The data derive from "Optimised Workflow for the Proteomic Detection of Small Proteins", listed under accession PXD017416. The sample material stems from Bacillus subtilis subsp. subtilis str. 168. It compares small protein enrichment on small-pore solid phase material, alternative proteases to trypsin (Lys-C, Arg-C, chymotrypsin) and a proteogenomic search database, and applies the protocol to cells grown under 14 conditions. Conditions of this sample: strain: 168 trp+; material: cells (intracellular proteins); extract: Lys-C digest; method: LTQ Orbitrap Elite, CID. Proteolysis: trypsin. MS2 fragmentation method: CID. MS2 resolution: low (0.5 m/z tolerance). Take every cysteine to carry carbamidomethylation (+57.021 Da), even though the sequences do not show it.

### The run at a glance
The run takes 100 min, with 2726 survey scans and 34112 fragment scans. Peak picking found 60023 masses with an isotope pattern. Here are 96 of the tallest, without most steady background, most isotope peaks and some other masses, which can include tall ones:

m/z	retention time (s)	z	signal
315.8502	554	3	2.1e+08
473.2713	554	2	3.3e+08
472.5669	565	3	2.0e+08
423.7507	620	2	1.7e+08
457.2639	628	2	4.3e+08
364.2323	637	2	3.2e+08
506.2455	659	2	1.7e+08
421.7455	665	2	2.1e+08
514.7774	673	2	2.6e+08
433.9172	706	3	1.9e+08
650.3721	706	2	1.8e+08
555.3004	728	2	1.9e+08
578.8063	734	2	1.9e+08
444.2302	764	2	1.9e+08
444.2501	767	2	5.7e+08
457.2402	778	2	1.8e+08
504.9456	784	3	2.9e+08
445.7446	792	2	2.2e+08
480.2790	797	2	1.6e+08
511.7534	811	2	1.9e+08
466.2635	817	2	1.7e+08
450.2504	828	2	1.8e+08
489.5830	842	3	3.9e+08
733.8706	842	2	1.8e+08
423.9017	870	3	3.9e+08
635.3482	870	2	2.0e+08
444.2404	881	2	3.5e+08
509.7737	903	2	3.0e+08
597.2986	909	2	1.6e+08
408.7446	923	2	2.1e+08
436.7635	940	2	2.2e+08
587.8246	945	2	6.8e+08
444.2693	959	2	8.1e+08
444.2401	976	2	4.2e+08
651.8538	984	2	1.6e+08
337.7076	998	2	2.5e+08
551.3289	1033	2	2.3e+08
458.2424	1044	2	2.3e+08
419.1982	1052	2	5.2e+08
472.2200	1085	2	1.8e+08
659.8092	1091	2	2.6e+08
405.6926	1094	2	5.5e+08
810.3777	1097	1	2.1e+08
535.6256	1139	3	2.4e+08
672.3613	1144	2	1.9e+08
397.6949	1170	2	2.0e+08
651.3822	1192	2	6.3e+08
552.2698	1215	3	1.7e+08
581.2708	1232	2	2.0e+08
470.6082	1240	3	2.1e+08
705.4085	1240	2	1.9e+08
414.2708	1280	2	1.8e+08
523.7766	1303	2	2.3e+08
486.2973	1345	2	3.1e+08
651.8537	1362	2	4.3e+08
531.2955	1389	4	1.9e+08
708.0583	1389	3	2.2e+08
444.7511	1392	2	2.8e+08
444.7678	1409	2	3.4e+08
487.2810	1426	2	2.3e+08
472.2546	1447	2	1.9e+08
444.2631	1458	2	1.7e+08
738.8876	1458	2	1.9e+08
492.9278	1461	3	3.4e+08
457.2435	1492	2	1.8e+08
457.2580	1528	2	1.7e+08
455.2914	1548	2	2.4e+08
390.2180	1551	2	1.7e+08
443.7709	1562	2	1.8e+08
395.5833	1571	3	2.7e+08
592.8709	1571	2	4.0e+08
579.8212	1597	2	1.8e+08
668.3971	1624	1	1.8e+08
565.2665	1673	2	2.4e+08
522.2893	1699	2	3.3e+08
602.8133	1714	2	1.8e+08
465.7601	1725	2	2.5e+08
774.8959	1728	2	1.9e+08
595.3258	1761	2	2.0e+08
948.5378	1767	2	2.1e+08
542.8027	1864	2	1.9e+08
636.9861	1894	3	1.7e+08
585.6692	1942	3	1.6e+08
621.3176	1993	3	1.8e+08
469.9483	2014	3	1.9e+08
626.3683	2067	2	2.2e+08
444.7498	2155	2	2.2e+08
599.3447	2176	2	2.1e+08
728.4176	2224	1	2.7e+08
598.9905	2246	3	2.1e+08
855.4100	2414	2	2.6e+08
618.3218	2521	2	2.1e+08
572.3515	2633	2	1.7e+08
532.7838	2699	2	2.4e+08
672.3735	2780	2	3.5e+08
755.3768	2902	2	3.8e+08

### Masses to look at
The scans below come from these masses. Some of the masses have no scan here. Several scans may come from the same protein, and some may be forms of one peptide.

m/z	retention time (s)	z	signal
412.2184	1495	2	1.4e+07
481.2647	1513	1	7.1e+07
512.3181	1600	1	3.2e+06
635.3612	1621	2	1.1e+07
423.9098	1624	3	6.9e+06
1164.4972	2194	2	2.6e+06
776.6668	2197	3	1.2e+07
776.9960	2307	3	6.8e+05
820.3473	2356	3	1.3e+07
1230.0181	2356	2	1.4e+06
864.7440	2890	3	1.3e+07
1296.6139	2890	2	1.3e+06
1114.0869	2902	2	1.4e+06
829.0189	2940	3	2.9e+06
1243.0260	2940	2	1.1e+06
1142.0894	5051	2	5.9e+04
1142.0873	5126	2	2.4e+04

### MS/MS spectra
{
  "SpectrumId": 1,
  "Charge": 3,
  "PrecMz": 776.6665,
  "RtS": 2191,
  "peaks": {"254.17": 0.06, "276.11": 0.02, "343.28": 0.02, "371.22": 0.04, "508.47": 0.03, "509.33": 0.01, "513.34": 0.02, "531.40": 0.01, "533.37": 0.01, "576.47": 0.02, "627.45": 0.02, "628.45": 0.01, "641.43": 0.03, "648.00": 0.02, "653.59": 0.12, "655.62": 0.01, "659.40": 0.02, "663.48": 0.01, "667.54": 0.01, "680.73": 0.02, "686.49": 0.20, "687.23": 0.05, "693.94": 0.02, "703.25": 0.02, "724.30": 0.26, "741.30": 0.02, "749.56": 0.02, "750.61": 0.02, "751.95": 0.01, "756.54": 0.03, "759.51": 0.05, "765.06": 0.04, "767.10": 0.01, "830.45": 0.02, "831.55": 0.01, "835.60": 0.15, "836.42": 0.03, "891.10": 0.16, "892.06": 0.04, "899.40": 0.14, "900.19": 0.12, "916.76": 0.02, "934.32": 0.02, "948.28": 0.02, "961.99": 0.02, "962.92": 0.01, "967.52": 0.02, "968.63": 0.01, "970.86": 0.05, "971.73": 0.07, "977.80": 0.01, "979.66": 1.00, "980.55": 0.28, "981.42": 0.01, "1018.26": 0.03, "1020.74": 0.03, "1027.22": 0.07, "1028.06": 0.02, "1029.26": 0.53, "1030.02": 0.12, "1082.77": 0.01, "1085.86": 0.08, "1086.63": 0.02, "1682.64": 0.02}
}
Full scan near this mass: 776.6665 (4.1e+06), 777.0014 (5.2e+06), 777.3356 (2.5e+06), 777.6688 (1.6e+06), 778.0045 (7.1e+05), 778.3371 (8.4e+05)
Best hit: GTIVCQDCNEAIHYFEDEK (confident)
Protein: Uncharacterized protein YkzW (ykzW, C0H410)
Fragment annotation: [(254.17, "b3-H2O"), (343.28, "a4"), (371.22, "b4"), (576.47, "y9++"), (653.59, "y15+++"), (686.49, "y16+++"), (724.30, "y17+++"), (835.60, "y13++"), (899.40, "y14++"), (967.52, "y7"), (968.63, "y7 iso1"), (979.66, "y15++"), (1027.22, "b17++"), (1029.26, "y16++"), (1085.86, "y17++")]

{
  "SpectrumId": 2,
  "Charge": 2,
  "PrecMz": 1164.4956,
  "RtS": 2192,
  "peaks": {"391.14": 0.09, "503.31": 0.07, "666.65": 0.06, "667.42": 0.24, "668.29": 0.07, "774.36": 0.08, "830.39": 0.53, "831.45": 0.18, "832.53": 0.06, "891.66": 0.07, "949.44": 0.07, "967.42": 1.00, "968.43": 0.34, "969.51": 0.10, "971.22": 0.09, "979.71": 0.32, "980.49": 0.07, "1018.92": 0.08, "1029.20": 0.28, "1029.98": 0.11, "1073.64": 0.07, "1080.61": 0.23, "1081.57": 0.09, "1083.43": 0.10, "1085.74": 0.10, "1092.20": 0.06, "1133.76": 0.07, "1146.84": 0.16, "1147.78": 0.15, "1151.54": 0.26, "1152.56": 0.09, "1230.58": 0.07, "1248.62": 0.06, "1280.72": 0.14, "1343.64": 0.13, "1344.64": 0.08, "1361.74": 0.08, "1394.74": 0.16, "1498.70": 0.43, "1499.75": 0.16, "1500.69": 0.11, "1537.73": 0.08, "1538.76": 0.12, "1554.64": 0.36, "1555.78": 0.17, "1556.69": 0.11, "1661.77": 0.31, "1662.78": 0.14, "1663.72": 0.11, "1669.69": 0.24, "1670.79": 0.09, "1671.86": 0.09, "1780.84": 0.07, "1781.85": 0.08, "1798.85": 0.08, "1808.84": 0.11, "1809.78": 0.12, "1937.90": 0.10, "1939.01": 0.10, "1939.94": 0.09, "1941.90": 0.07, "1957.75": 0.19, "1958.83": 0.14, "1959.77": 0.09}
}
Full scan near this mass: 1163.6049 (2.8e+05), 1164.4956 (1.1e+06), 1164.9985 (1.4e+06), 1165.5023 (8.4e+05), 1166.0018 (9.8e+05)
The same neutral mass as scan 1, at another charge and at about the same time. Recurring here: that scan's y7, y15++, y16++ and y17++.
Best hit: GTIVCQDCNEAIHYFEDEK (confident)
Protein: Uncharacterized protein YkzW (ykzW, C0H410)
Fragment annotation: [(391.14, "y3"), (667.42, "y5"), (668.29, "y5 iso1"), (774.36, "b7"), (830.39, "y6"), (831.45, "y6 iso1"), (949.44, "y7-H2O"), (967.42, "y7"), (968.43, "y7 iso1"), (979.71, "y15++"), (1029.20, "y16++"), (1080.61, "y8"), (1081.57, "y8 iso1"), (1085.74, "y17++"), (1151.54, "y9"), (1152.56, "y9 iso1"), (1230.58, "b11-H2O"), (1248.62, "b11"), (1280.72, "y10"), (1343.64, "b12-H2O"), (1361.74, "b12"), (1394.74, "y11"), (1498.70, "b13"), (1499.75, "b13 iso1"), (1537.73, "y12-NH3"), (1554.64, "y12"), (1555.78, "y12 iso1"), (1661.77, "b14"), (1662.78, "b14 iso1"), (1669.69, "y13"), (1670.79, "y13 iso1"), (1808.84, "b15"), (1809.78, "b15 iso1"), (1937.90, "b16"), (1939.01, "b16 iso1"), (1957.75, "y15"), (1958.83, "y15 iso1")]

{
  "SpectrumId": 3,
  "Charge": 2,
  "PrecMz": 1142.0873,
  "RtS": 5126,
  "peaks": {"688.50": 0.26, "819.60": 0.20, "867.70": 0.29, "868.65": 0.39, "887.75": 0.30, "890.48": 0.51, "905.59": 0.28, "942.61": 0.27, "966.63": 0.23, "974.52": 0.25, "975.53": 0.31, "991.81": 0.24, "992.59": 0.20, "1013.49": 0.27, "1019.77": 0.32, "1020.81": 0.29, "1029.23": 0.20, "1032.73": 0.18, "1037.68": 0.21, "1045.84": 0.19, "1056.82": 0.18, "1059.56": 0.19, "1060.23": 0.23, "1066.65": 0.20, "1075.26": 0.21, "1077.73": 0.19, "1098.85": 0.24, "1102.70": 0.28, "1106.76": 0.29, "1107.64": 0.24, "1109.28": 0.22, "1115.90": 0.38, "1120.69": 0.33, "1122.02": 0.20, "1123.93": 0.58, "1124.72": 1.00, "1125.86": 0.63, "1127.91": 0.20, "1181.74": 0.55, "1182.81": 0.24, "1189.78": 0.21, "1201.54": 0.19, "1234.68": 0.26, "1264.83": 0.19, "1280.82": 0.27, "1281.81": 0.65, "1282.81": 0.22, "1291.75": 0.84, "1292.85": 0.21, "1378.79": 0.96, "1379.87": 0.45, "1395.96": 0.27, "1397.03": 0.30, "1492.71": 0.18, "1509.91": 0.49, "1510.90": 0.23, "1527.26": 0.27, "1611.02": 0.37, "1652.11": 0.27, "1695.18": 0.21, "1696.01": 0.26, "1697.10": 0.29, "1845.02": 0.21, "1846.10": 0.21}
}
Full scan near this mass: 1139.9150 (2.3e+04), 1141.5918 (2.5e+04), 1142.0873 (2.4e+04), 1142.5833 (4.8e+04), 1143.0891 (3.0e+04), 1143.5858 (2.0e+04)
Best hit: ILLVYATMSGNTEAMADLIEK (confident)
Protein: Probable flavodoxin 2 (ykuP, O34589)
Fragment annotation: [(688.50, "y6"), (819.60, "y7"), (887.75, "b8-H2O"), (890.48, "y8"), (905.59, "b8"), (974.52, "b9-H2O"), (1019.77, "y9"), (1029.23, "y19++"), (1102.70, "y10-H2O"), (1120.69, "y10"), (1234.68, "y11"), (1264.83, "b12"), (1291.75, "y12"), (1292.85, "y12 iso1"), (1378.79, "y13"), (1379.87, "y13 iso1"), (1492.71, "y14-NH3"), (1509.91, "y14"), (1510.90, "y14 iso1"), (1611.02, "y15"), (1845.02, "y17"), (1846.10, "y17 iso1")]

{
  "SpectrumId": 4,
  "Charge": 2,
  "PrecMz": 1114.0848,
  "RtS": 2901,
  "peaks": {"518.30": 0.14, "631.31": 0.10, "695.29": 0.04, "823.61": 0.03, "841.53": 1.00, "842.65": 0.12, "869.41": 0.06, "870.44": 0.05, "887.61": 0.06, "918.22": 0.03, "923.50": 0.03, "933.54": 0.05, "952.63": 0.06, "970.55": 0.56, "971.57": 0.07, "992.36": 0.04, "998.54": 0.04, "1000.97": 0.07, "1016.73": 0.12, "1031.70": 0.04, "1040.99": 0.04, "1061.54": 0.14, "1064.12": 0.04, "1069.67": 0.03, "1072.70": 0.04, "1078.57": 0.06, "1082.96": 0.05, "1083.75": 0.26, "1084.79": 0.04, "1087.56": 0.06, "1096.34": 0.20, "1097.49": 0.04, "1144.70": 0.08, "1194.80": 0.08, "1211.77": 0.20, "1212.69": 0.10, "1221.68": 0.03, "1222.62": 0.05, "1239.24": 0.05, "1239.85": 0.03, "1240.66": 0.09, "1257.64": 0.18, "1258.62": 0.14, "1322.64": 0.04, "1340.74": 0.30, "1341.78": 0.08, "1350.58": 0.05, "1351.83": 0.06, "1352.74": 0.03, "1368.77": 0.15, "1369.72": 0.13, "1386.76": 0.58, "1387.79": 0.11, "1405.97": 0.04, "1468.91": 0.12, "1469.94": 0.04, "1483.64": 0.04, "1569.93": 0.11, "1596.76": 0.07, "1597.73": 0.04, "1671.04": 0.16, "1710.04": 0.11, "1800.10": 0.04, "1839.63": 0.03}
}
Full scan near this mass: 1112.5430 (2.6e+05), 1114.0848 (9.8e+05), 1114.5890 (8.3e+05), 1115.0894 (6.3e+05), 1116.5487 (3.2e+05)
Best hit: LINSETTQEQLEPIIEEIK (confident)
Protein: Heptaprenyl diphosphate synthase component 2 (hepT, P31114)
Fragment annotation: [(518.30, "y4"), (631.31, "y5"), (823.61, "y7-H2O"), (841.53, "y7"), (842.65, "y7 iso1"), (869.41, "b8-H2O"), (887.61, "b8"), (952.63, "y8-H2O"), (970.55, "y8"), (971.57, "y8 iso1"), (998.54, "b9-H2O"), (1016.73, "b9"), (1083.75, "y9"), (1084.79, "y9 iso1"), (1144.70, "b10"), (1194.80, "y10-NH3"), (1211.77, "y10"), (1212.69, "y10 iso1"), (1239.85, "b11-H2O"), (1240.66, "b11-NH3"), (1257.64, "b11"), (1258.62, "b11 iso1"), (1340.74, "y11"), (1341.78, "y11 iso1"), (1368.77, "b12-H2O"), (1386.76, "b12"), (1387.79, "b12 iso1"), (1468.91, "y12"), (1469.94, "y12 iso1"), (1483.64, "b13"), (1569.93, "y13"), (1596.76, "b14"), (1597.73, "b14 iso1"), (1671.04, "y14"), (1710.04, "b15"), (1800.10, "y15")]

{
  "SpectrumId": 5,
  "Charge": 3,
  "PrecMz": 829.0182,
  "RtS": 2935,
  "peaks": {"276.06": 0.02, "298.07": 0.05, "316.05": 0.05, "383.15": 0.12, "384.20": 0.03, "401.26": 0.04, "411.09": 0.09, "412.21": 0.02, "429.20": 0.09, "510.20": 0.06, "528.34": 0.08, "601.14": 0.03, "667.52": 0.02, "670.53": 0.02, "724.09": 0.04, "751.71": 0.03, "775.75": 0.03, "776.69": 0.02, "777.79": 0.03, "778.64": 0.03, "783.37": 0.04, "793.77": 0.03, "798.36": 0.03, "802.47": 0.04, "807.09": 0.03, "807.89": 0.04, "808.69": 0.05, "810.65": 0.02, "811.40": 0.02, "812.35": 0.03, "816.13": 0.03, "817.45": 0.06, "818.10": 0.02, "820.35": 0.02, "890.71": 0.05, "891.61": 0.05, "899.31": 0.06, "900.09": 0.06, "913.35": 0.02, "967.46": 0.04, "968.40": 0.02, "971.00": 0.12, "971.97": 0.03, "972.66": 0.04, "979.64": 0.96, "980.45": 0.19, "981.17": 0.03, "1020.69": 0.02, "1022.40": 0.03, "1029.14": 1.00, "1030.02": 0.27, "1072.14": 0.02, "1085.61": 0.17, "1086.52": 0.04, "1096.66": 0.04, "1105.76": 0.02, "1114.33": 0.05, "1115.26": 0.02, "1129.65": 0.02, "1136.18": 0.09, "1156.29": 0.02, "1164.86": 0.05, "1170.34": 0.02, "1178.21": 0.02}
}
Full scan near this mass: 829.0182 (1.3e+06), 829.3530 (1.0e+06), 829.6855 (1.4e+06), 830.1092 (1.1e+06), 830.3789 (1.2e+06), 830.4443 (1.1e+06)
Relative to scan 1, the neutral mass is about 157.06 Da heavier. Shared peaks include that scan's y7, y15++, y16++ and y17++. Moved by the same mass: that scan's b4 to 528.34 (b5 here).
Best hit: (+26)-MGTIVCQDCNEAIHYFEDEK (leaning)
Protein: Uncharacterized protein YkzW (ykzW, C0H410), if the peptide is right
Fragment annotation: [(276.06, "y2"), (298.07, "b3-H2O"), (316.05, "b3"), (411.09, "b4-H2O"), (412.21, "b4-H2O iso1"), (429.20, "b4"), (528.34, "b5"), (777.79, "y12++"), (798.36, "b7-H2O"), (812.35, "y6-H2O"), (913.35, "b8-H2O"), (967.46, "y7"), (968.40, "y7 iso1"), (979.64, "y15++"), (1029.14, "y16++"), (1085.61, "y17++"), (1136.18, "y18++")]

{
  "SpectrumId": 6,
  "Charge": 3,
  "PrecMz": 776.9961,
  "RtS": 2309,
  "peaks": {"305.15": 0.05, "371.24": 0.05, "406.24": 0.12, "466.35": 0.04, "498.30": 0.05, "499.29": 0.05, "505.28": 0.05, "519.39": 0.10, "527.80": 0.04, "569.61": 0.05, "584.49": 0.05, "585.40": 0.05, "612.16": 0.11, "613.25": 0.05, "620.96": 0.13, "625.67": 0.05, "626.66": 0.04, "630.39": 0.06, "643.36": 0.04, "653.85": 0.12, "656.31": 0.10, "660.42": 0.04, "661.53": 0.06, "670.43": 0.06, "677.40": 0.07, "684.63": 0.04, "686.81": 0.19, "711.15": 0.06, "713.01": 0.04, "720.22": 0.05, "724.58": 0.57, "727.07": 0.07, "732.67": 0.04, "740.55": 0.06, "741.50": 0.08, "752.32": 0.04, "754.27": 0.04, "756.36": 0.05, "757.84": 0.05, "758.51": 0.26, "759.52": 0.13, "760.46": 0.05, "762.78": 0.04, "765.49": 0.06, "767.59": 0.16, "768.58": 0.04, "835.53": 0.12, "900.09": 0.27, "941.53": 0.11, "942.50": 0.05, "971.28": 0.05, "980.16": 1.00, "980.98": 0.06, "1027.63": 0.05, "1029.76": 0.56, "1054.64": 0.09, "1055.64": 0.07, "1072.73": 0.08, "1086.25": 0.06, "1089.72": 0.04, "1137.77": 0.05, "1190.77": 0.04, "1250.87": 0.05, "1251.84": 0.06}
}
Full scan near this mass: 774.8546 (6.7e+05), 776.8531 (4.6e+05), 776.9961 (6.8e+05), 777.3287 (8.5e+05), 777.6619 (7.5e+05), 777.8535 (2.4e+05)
Against scan 1, the neutral mass is about 0.99 Da heavier. Shared peaks include scan 1's b4, b17++, y13++, y15+++, y16++, y16+++, y17++ and y17+++.
Best hit: GTIVCQ(deam)DCNEAIHYFEDEK (tentative); GTIVCQDCN(deam)EAIHYFEDEK (doubtful)
Protein: Uncharacterized protein YkzW (ykzW, C0H410), if the peptide is right
Fragment annotation under the best match: [(371.24, "b4"), (519.39, "y12+++"), (643.36, "b6-NH3"), (653.85, "y15+++"), (660.42, "b6"), (686.81, "y16+++"), (724.58, "y17+++"), (741.50, "b13-H2O++"), (835.53, "y13++"), (900.09, "y14++"), (980.16, "y15++"), (1027.63, "b17++"), (1029.76, "y16++"), (1086.25, "y17++")]

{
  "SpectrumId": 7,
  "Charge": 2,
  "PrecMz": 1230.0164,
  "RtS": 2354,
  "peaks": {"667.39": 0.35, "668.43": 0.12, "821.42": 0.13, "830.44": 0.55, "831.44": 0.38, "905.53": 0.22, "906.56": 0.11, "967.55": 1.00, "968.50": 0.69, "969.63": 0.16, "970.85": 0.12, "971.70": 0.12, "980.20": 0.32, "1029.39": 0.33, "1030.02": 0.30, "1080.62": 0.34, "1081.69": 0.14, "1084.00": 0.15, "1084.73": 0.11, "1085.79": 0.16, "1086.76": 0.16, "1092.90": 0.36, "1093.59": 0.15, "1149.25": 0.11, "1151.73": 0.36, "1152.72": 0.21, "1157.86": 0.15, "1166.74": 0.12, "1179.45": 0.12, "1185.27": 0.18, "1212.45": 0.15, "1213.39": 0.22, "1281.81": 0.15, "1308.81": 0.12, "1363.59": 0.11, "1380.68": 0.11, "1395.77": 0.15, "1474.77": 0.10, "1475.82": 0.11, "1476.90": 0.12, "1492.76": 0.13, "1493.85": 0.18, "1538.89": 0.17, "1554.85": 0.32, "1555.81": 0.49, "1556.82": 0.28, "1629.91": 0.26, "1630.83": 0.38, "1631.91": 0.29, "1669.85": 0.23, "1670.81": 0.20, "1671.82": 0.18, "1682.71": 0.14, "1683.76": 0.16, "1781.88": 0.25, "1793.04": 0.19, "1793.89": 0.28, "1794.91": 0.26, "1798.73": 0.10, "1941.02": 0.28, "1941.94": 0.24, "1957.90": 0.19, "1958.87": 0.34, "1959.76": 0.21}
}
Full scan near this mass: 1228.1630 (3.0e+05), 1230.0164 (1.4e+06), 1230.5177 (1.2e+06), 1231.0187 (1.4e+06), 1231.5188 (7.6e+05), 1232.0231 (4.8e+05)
Against scan 1, this peptide measures about 131.04 Da heavier. The peaks in common include that scan's y7, y16++ and y17++. Shifted by that mass, divided by the ion's charge: scan 1's b17++ to 1092.90 (b18++ here).
Best hit: MGTIVCQDCNEAIHYFEDEK (confident)
Protein: Uncharacterized protein YkzW (ykzW, C0H410)
Fragment annotation: [(667.39, "y5"), (668.43, "y5 iso1"), (830.44, "y6"), (831.44, "y6 iso1"), (905.53, "b8"), (906.56, "b8 iso1"), (967.55, "y7"), (968.50, "y7 iso1"), (1029.39, "y16++"), (1080.62, "y8"), (1081.69, "y8 iso1"), (1085.79, "y17++"), (1092.90, "b18++"), (1151.73, "y9"), (1152.72, "y9 iso1"), (1179.45, "b10"), (1474.77, "b13-H2O"), (1475.82, "b13-NH3"), (1476.90, "b13-NH3 iso1"), (1492.76, "b13"), (1554.85, "y12"), (1629.91, "b14"), (1669.85, "y13"), (1670.81, "y13 iso1"), (1957.90, "y15")]

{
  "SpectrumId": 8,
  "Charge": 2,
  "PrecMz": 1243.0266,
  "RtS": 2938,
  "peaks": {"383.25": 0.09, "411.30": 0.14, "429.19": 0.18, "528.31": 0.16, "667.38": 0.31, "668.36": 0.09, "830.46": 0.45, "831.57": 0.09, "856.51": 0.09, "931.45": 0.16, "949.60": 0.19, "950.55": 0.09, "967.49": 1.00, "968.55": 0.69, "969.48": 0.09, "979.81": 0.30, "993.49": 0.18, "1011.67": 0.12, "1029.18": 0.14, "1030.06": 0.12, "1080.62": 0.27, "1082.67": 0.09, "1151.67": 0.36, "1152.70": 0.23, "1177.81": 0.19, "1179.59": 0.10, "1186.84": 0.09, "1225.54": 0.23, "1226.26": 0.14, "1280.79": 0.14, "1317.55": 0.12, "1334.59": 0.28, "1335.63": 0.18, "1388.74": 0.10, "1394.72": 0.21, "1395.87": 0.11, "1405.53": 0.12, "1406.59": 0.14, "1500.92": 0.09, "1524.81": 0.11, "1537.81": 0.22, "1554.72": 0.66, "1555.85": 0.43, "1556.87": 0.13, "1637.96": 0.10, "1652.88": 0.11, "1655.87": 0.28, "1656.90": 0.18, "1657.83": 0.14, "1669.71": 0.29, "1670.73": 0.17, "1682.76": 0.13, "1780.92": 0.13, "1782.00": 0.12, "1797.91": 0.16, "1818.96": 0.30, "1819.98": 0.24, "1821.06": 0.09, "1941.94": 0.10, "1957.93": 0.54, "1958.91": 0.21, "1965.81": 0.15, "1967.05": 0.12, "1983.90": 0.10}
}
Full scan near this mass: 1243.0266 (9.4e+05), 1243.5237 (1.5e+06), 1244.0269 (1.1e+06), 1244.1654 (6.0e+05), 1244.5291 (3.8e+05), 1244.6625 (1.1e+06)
Compared with scan 7, the neutral mass is about 26.02 Da heavier. Shared peaks include scan 7's y6, y7, y8, y9, y12, y13, y15 and y16++. Shifted by that mass: that scan's b8 to 931.45, b14 to 1655.87.
Best hit: (+26)-MGTIVCQDCNEAIHYFEDEK (leaning)
Protein: Uncharacterized protein YkzW (ykzW, C0H410), if the peptide is right
Fragment annotation: [(411.30, "b4-H2O"), (429.19, "b4"), (528.31, "b5"), (667.38, "y5"), (668.36, "y5 iso1"), (830.46, "y6"), (831.57, "y6 iso1"), (931.45, "b8"), (967.49, "y7"), (968.55, "y7 iso1"), (1029.18, "y16++"), (1080.62, "y8"), (1151.67, "y9"), (1152.70, "y9 iso1"), (1280.79, "y10"), (1317.55, "b11-NH3"), (1334.59, "b11"), (1335.63, "b11 iso1"), (1394.72, "y11"), (1395.87, "y11 iso1"), (1405.53, "b12"), (1406.59, "b12 iso1"), (1554.72, "y12"), (1555.85, "y12 iso1"), (1655.87, "b14"), (1656.90, "b14 iso1"), (1669.71, "y13"), (1670.73, "y13 iso1"), (1797.91, "y14"), (1818.96, "b15"), (1819.98, "b15 iso1"), (1957.93, "y15"), (1958.91, "y15 iso1"), (1965.81, "b16")]

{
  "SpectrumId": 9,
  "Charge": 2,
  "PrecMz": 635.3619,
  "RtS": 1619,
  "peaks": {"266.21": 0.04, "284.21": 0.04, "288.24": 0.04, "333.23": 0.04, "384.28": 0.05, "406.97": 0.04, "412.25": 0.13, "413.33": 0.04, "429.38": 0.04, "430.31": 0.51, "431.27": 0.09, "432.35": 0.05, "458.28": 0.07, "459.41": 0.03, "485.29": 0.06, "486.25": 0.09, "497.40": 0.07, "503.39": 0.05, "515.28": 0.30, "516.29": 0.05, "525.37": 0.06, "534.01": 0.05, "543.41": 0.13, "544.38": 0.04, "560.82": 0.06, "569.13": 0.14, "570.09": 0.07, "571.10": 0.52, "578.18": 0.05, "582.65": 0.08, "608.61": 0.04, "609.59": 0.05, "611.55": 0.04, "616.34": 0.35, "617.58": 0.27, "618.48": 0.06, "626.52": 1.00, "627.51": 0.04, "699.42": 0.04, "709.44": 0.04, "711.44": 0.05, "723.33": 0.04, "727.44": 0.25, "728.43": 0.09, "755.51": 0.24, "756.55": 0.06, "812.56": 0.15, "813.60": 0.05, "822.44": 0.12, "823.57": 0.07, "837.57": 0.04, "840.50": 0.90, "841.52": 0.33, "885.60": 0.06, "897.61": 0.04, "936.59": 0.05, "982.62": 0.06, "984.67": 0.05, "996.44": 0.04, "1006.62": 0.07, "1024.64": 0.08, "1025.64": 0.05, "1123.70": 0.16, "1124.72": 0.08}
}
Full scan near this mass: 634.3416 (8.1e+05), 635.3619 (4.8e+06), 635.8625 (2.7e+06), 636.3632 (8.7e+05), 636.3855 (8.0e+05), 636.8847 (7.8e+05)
Best hit: ERGGDIVLPSVK (confident)
Protein: Probable flavodoxin 2 (ykuP, O34589)
Fragment annotation: [(333.23, "y3"), (430.31, "y4"), (431.27, "y4 iso1"), (497.40, "b5-H2O"), (515.28, "b5"), (516.29, "b5 iso1"), (525.37, "y5-H2O"), (543.41, "y5"), (544.38, "y5 iso1"), (571.10, "y11++"), (626.52, "precursor-H2O++"), (699.42, "a7"), (709.44, "b7-H2O"), (727.44, "b7"), (728.43, "b7 iso1"), (755.51, "y7"), (756.55, "y7 iso1"), (812.56, "a8"), (822.44, "b8-H2O"), (840.50, "b8"), (841.52, "b8 iso1"), (984.67, "y10"), (1006.62, "b10-H2O"), (1024.64, "b10"), (1025.64, "b10 iso1"), (1123.70, "b11"), (1124.72, "b11 iso1")]

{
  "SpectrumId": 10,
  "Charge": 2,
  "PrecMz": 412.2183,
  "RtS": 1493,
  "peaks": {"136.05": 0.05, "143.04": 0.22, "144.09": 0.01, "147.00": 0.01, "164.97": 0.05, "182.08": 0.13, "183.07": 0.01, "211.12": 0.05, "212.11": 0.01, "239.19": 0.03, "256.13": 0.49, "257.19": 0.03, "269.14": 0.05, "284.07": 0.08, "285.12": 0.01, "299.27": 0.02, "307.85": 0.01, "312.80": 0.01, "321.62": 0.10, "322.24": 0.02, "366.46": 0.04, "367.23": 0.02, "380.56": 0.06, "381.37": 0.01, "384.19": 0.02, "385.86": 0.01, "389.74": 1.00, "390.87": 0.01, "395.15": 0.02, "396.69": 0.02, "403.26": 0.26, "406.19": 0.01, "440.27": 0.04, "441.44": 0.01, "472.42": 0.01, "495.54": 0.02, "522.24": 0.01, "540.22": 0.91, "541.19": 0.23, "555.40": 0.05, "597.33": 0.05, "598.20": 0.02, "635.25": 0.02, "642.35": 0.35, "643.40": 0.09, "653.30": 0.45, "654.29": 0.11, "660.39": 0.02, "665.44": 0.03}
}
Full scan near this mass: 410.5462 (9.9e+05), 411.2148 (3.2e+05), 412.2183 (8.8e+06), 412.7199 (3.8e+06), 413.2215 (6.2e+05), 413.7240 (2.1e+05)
Best hit: no confident match

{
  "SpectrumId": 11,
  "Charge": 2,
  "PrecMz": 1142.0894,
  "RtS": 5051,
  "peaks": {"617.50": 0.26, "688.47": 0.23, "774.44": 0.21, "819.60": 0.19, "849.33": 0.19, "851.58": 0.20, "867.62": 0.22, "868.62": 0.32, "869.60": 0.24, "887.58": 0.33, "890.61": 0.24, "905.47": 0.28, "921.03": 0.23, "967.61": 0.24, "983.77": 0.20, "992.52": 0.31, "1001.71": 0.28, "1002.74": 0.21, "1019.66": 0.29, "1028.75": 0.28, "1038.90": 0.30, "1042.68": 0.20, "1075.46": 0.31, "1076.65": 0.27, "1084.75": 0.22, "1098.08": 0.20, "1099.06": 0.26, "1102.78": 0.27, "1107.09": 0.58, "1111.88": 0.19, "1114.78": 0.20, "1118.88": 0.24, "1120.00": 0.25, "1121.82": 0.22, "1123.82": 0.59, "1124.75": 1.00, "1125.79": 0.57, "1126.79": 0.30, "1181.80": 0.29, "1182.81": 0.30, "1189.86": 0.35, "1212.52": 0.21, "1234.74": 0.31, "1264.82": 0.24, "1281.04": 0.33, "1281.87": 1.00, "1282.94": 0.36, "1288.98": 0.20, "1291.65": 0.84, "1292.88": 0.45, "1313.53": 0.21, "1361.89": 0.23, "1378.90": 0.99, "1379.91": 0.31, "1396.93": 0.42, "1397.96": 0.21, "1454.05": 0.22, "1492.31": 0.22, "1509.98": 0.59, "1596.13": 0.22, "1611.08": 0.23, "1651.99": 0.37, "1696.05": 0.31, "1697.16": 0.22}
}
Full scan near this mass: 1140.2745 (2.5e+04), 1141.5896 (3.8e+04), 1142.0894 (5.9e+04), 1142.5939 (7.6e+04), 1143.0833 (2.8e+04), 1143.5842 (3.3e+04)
The same precursor as scan 3. The peaks in common include scan 3's y7, y8, y9, y11, y12, y13, y14 and y15.
Best hit: ILLVYATMSGNTEAMADLIEK (fairly confident)
Protein: Probable flavodoxin 2 (ykuP, O34589)
Fragment annotation: [(617.50, "y5"), (688.47, "y6"), (774.44, "b7"), (819.60, "y7"), (887.58, "b8-H2O"), (890.61, "y8"), (905.47, "b8"), (992.52, "b9"), (1001.71, "y9-H2O"), (1002.74, "y9-H2O iso1"), (1019.66, "y9"), (1234.74, "y11"), (1264.82, "b12"), (1291.65, "y12"), (1378.90, "y13"), (1379.91, "y13 iso1"), (1509.98, "y14"), (1611.08, "y15")]

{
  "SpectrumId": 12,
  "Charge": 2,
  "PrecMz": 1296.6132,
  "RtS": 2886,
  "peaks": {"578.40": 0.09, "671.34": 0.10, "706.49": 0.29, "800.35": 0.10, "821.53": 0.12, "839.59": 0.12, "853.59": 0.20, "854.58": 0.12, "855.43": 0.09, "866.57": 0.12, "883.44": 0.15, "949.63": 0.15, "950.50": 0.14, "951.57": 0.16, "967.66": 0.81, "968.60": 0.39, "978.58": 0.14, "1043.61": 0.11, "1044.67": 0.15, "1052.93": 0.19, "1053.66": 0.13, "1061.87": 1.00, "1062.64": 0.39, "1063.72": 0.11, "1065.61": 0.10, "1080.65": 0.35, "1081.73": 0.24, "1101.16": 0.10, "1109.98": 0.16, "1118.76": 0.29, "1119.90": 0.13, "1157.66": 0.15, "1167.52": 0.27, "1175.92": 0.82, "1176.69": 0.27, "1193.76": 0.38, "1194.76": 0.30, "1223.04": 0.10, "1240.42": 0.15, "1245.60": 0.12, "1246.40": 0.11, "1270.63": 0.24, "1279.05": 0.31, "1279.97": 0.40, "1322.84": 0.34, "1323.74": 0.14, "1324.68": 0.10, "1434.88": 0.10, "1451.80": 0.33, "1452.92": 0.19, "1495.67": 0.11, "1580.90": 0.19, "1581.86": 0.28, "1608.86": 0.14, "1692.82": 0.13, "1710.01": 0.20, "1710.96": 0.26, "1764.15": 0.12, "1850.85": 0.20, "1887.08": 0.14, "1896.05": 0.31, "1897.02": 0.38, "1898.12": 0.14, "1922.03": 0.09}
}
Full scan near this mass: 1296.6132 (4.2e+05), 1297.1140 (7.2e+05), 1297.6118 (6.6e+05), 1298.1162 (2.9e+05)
Best hit: IENNPEGEEEEELINFGRQFAK (confident)
Protein: Probable flavodoxin 2 (ykuP, O34589)
Fragment annotation: [(706.49, "y6"), (853.59, "y7"), (854.58, "y7 iso1"), (866.57, "b8-NH3"), (883.44, "b8"), (949.63, "y8-H2O"), (967.66, "y8"), (968.60, "y8 iso1"), (1061.87, "y18++"), (1080.65, "y9"), (1081.73, "y9 iso1"), (1118.76, "y19++"), (1175.92, "y20++ or y10-H2O"), (1193.76, "y10"), (1194.76, "y10 iso1"), (1240.42, "y21++"), (1270.63, "b11"), (1322.84, "y11"), (1323.74, "y11 iso1"), (1434.88, "y12-NH3"), (1451.80, "y12"), (1452.92, "y12 iso1"), (1495.67, "b13-NH3"), (1580.90, "y13"), (1608.86, "b14-NH3"), (1710.01, "y14"), (1710.96, "y14 iso1"), (1887.08, "b16"), (1896.05, "y16"), (1897.02, "y16 iso1")]

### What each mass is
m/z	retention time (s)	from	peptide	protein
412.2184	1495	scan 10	no label	-
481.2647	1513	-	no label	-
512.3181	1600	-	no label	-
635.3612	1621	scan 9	ERGGDIVLPSVK	ykuP
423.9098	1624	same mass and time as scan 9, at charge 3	ERGGDIVLPSVK	ykuP
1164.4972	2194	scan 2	GTIVCQDCNEAIHYFEDEK	ykzW
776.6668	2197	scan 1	GTIVCQDCNEAIHYFEDEK	ykzW
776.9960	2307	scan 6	GTIVCQ(deam)DCNEAIHYFEDEK (uncertain)	ykzW, if the peptide is right
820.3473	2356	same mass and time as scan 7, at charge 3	MGTIVCQDCNEAIHYFEDEK	ykzW
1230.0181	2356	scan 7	MGTIVCQDCNEAIHYFEDEK	ykzW
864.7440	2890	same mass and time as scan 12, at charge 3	IENNPEGEEEEELINFGRQFAK	ykuP
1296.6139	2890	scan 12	IENNPEGEEEEELINFGRQFAK	ykuP
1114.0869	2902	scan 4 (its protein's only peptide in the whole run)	LINSETTQEQLEPIIEEIK	hepT (rests on one peptide)
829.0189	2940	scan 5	(+26)-MGTIVCQDCNEAIHYFEDEK (uncertain)	ykzW, if the peptide is right
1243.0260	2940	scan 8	(+26)-MGTIVCQDCNEAIHYFEDEK (uncertain)	ykzW, if the peptide is right
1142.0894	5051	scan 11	ILLVYATMSGNTEAMADLIEK	ykuP
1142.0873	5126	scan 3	ILLVYATMSGNTEAMADLIEK	ykuP

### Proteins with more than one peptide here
- Scans 1, 2 and 7: 2 peptides of Uncharacterized protein YkzW (ykzW, C0H410). These scans cover residues 1-20 of its 39 residues. Scans 5, 6 and 8 may belong here too.
- Scans 3, 9, 11 and 12: 3 peptides of Probable flavodoxin 2 (ykuP, O34589). These scans cover residues 4-24 and 112-145 of its 151 residues.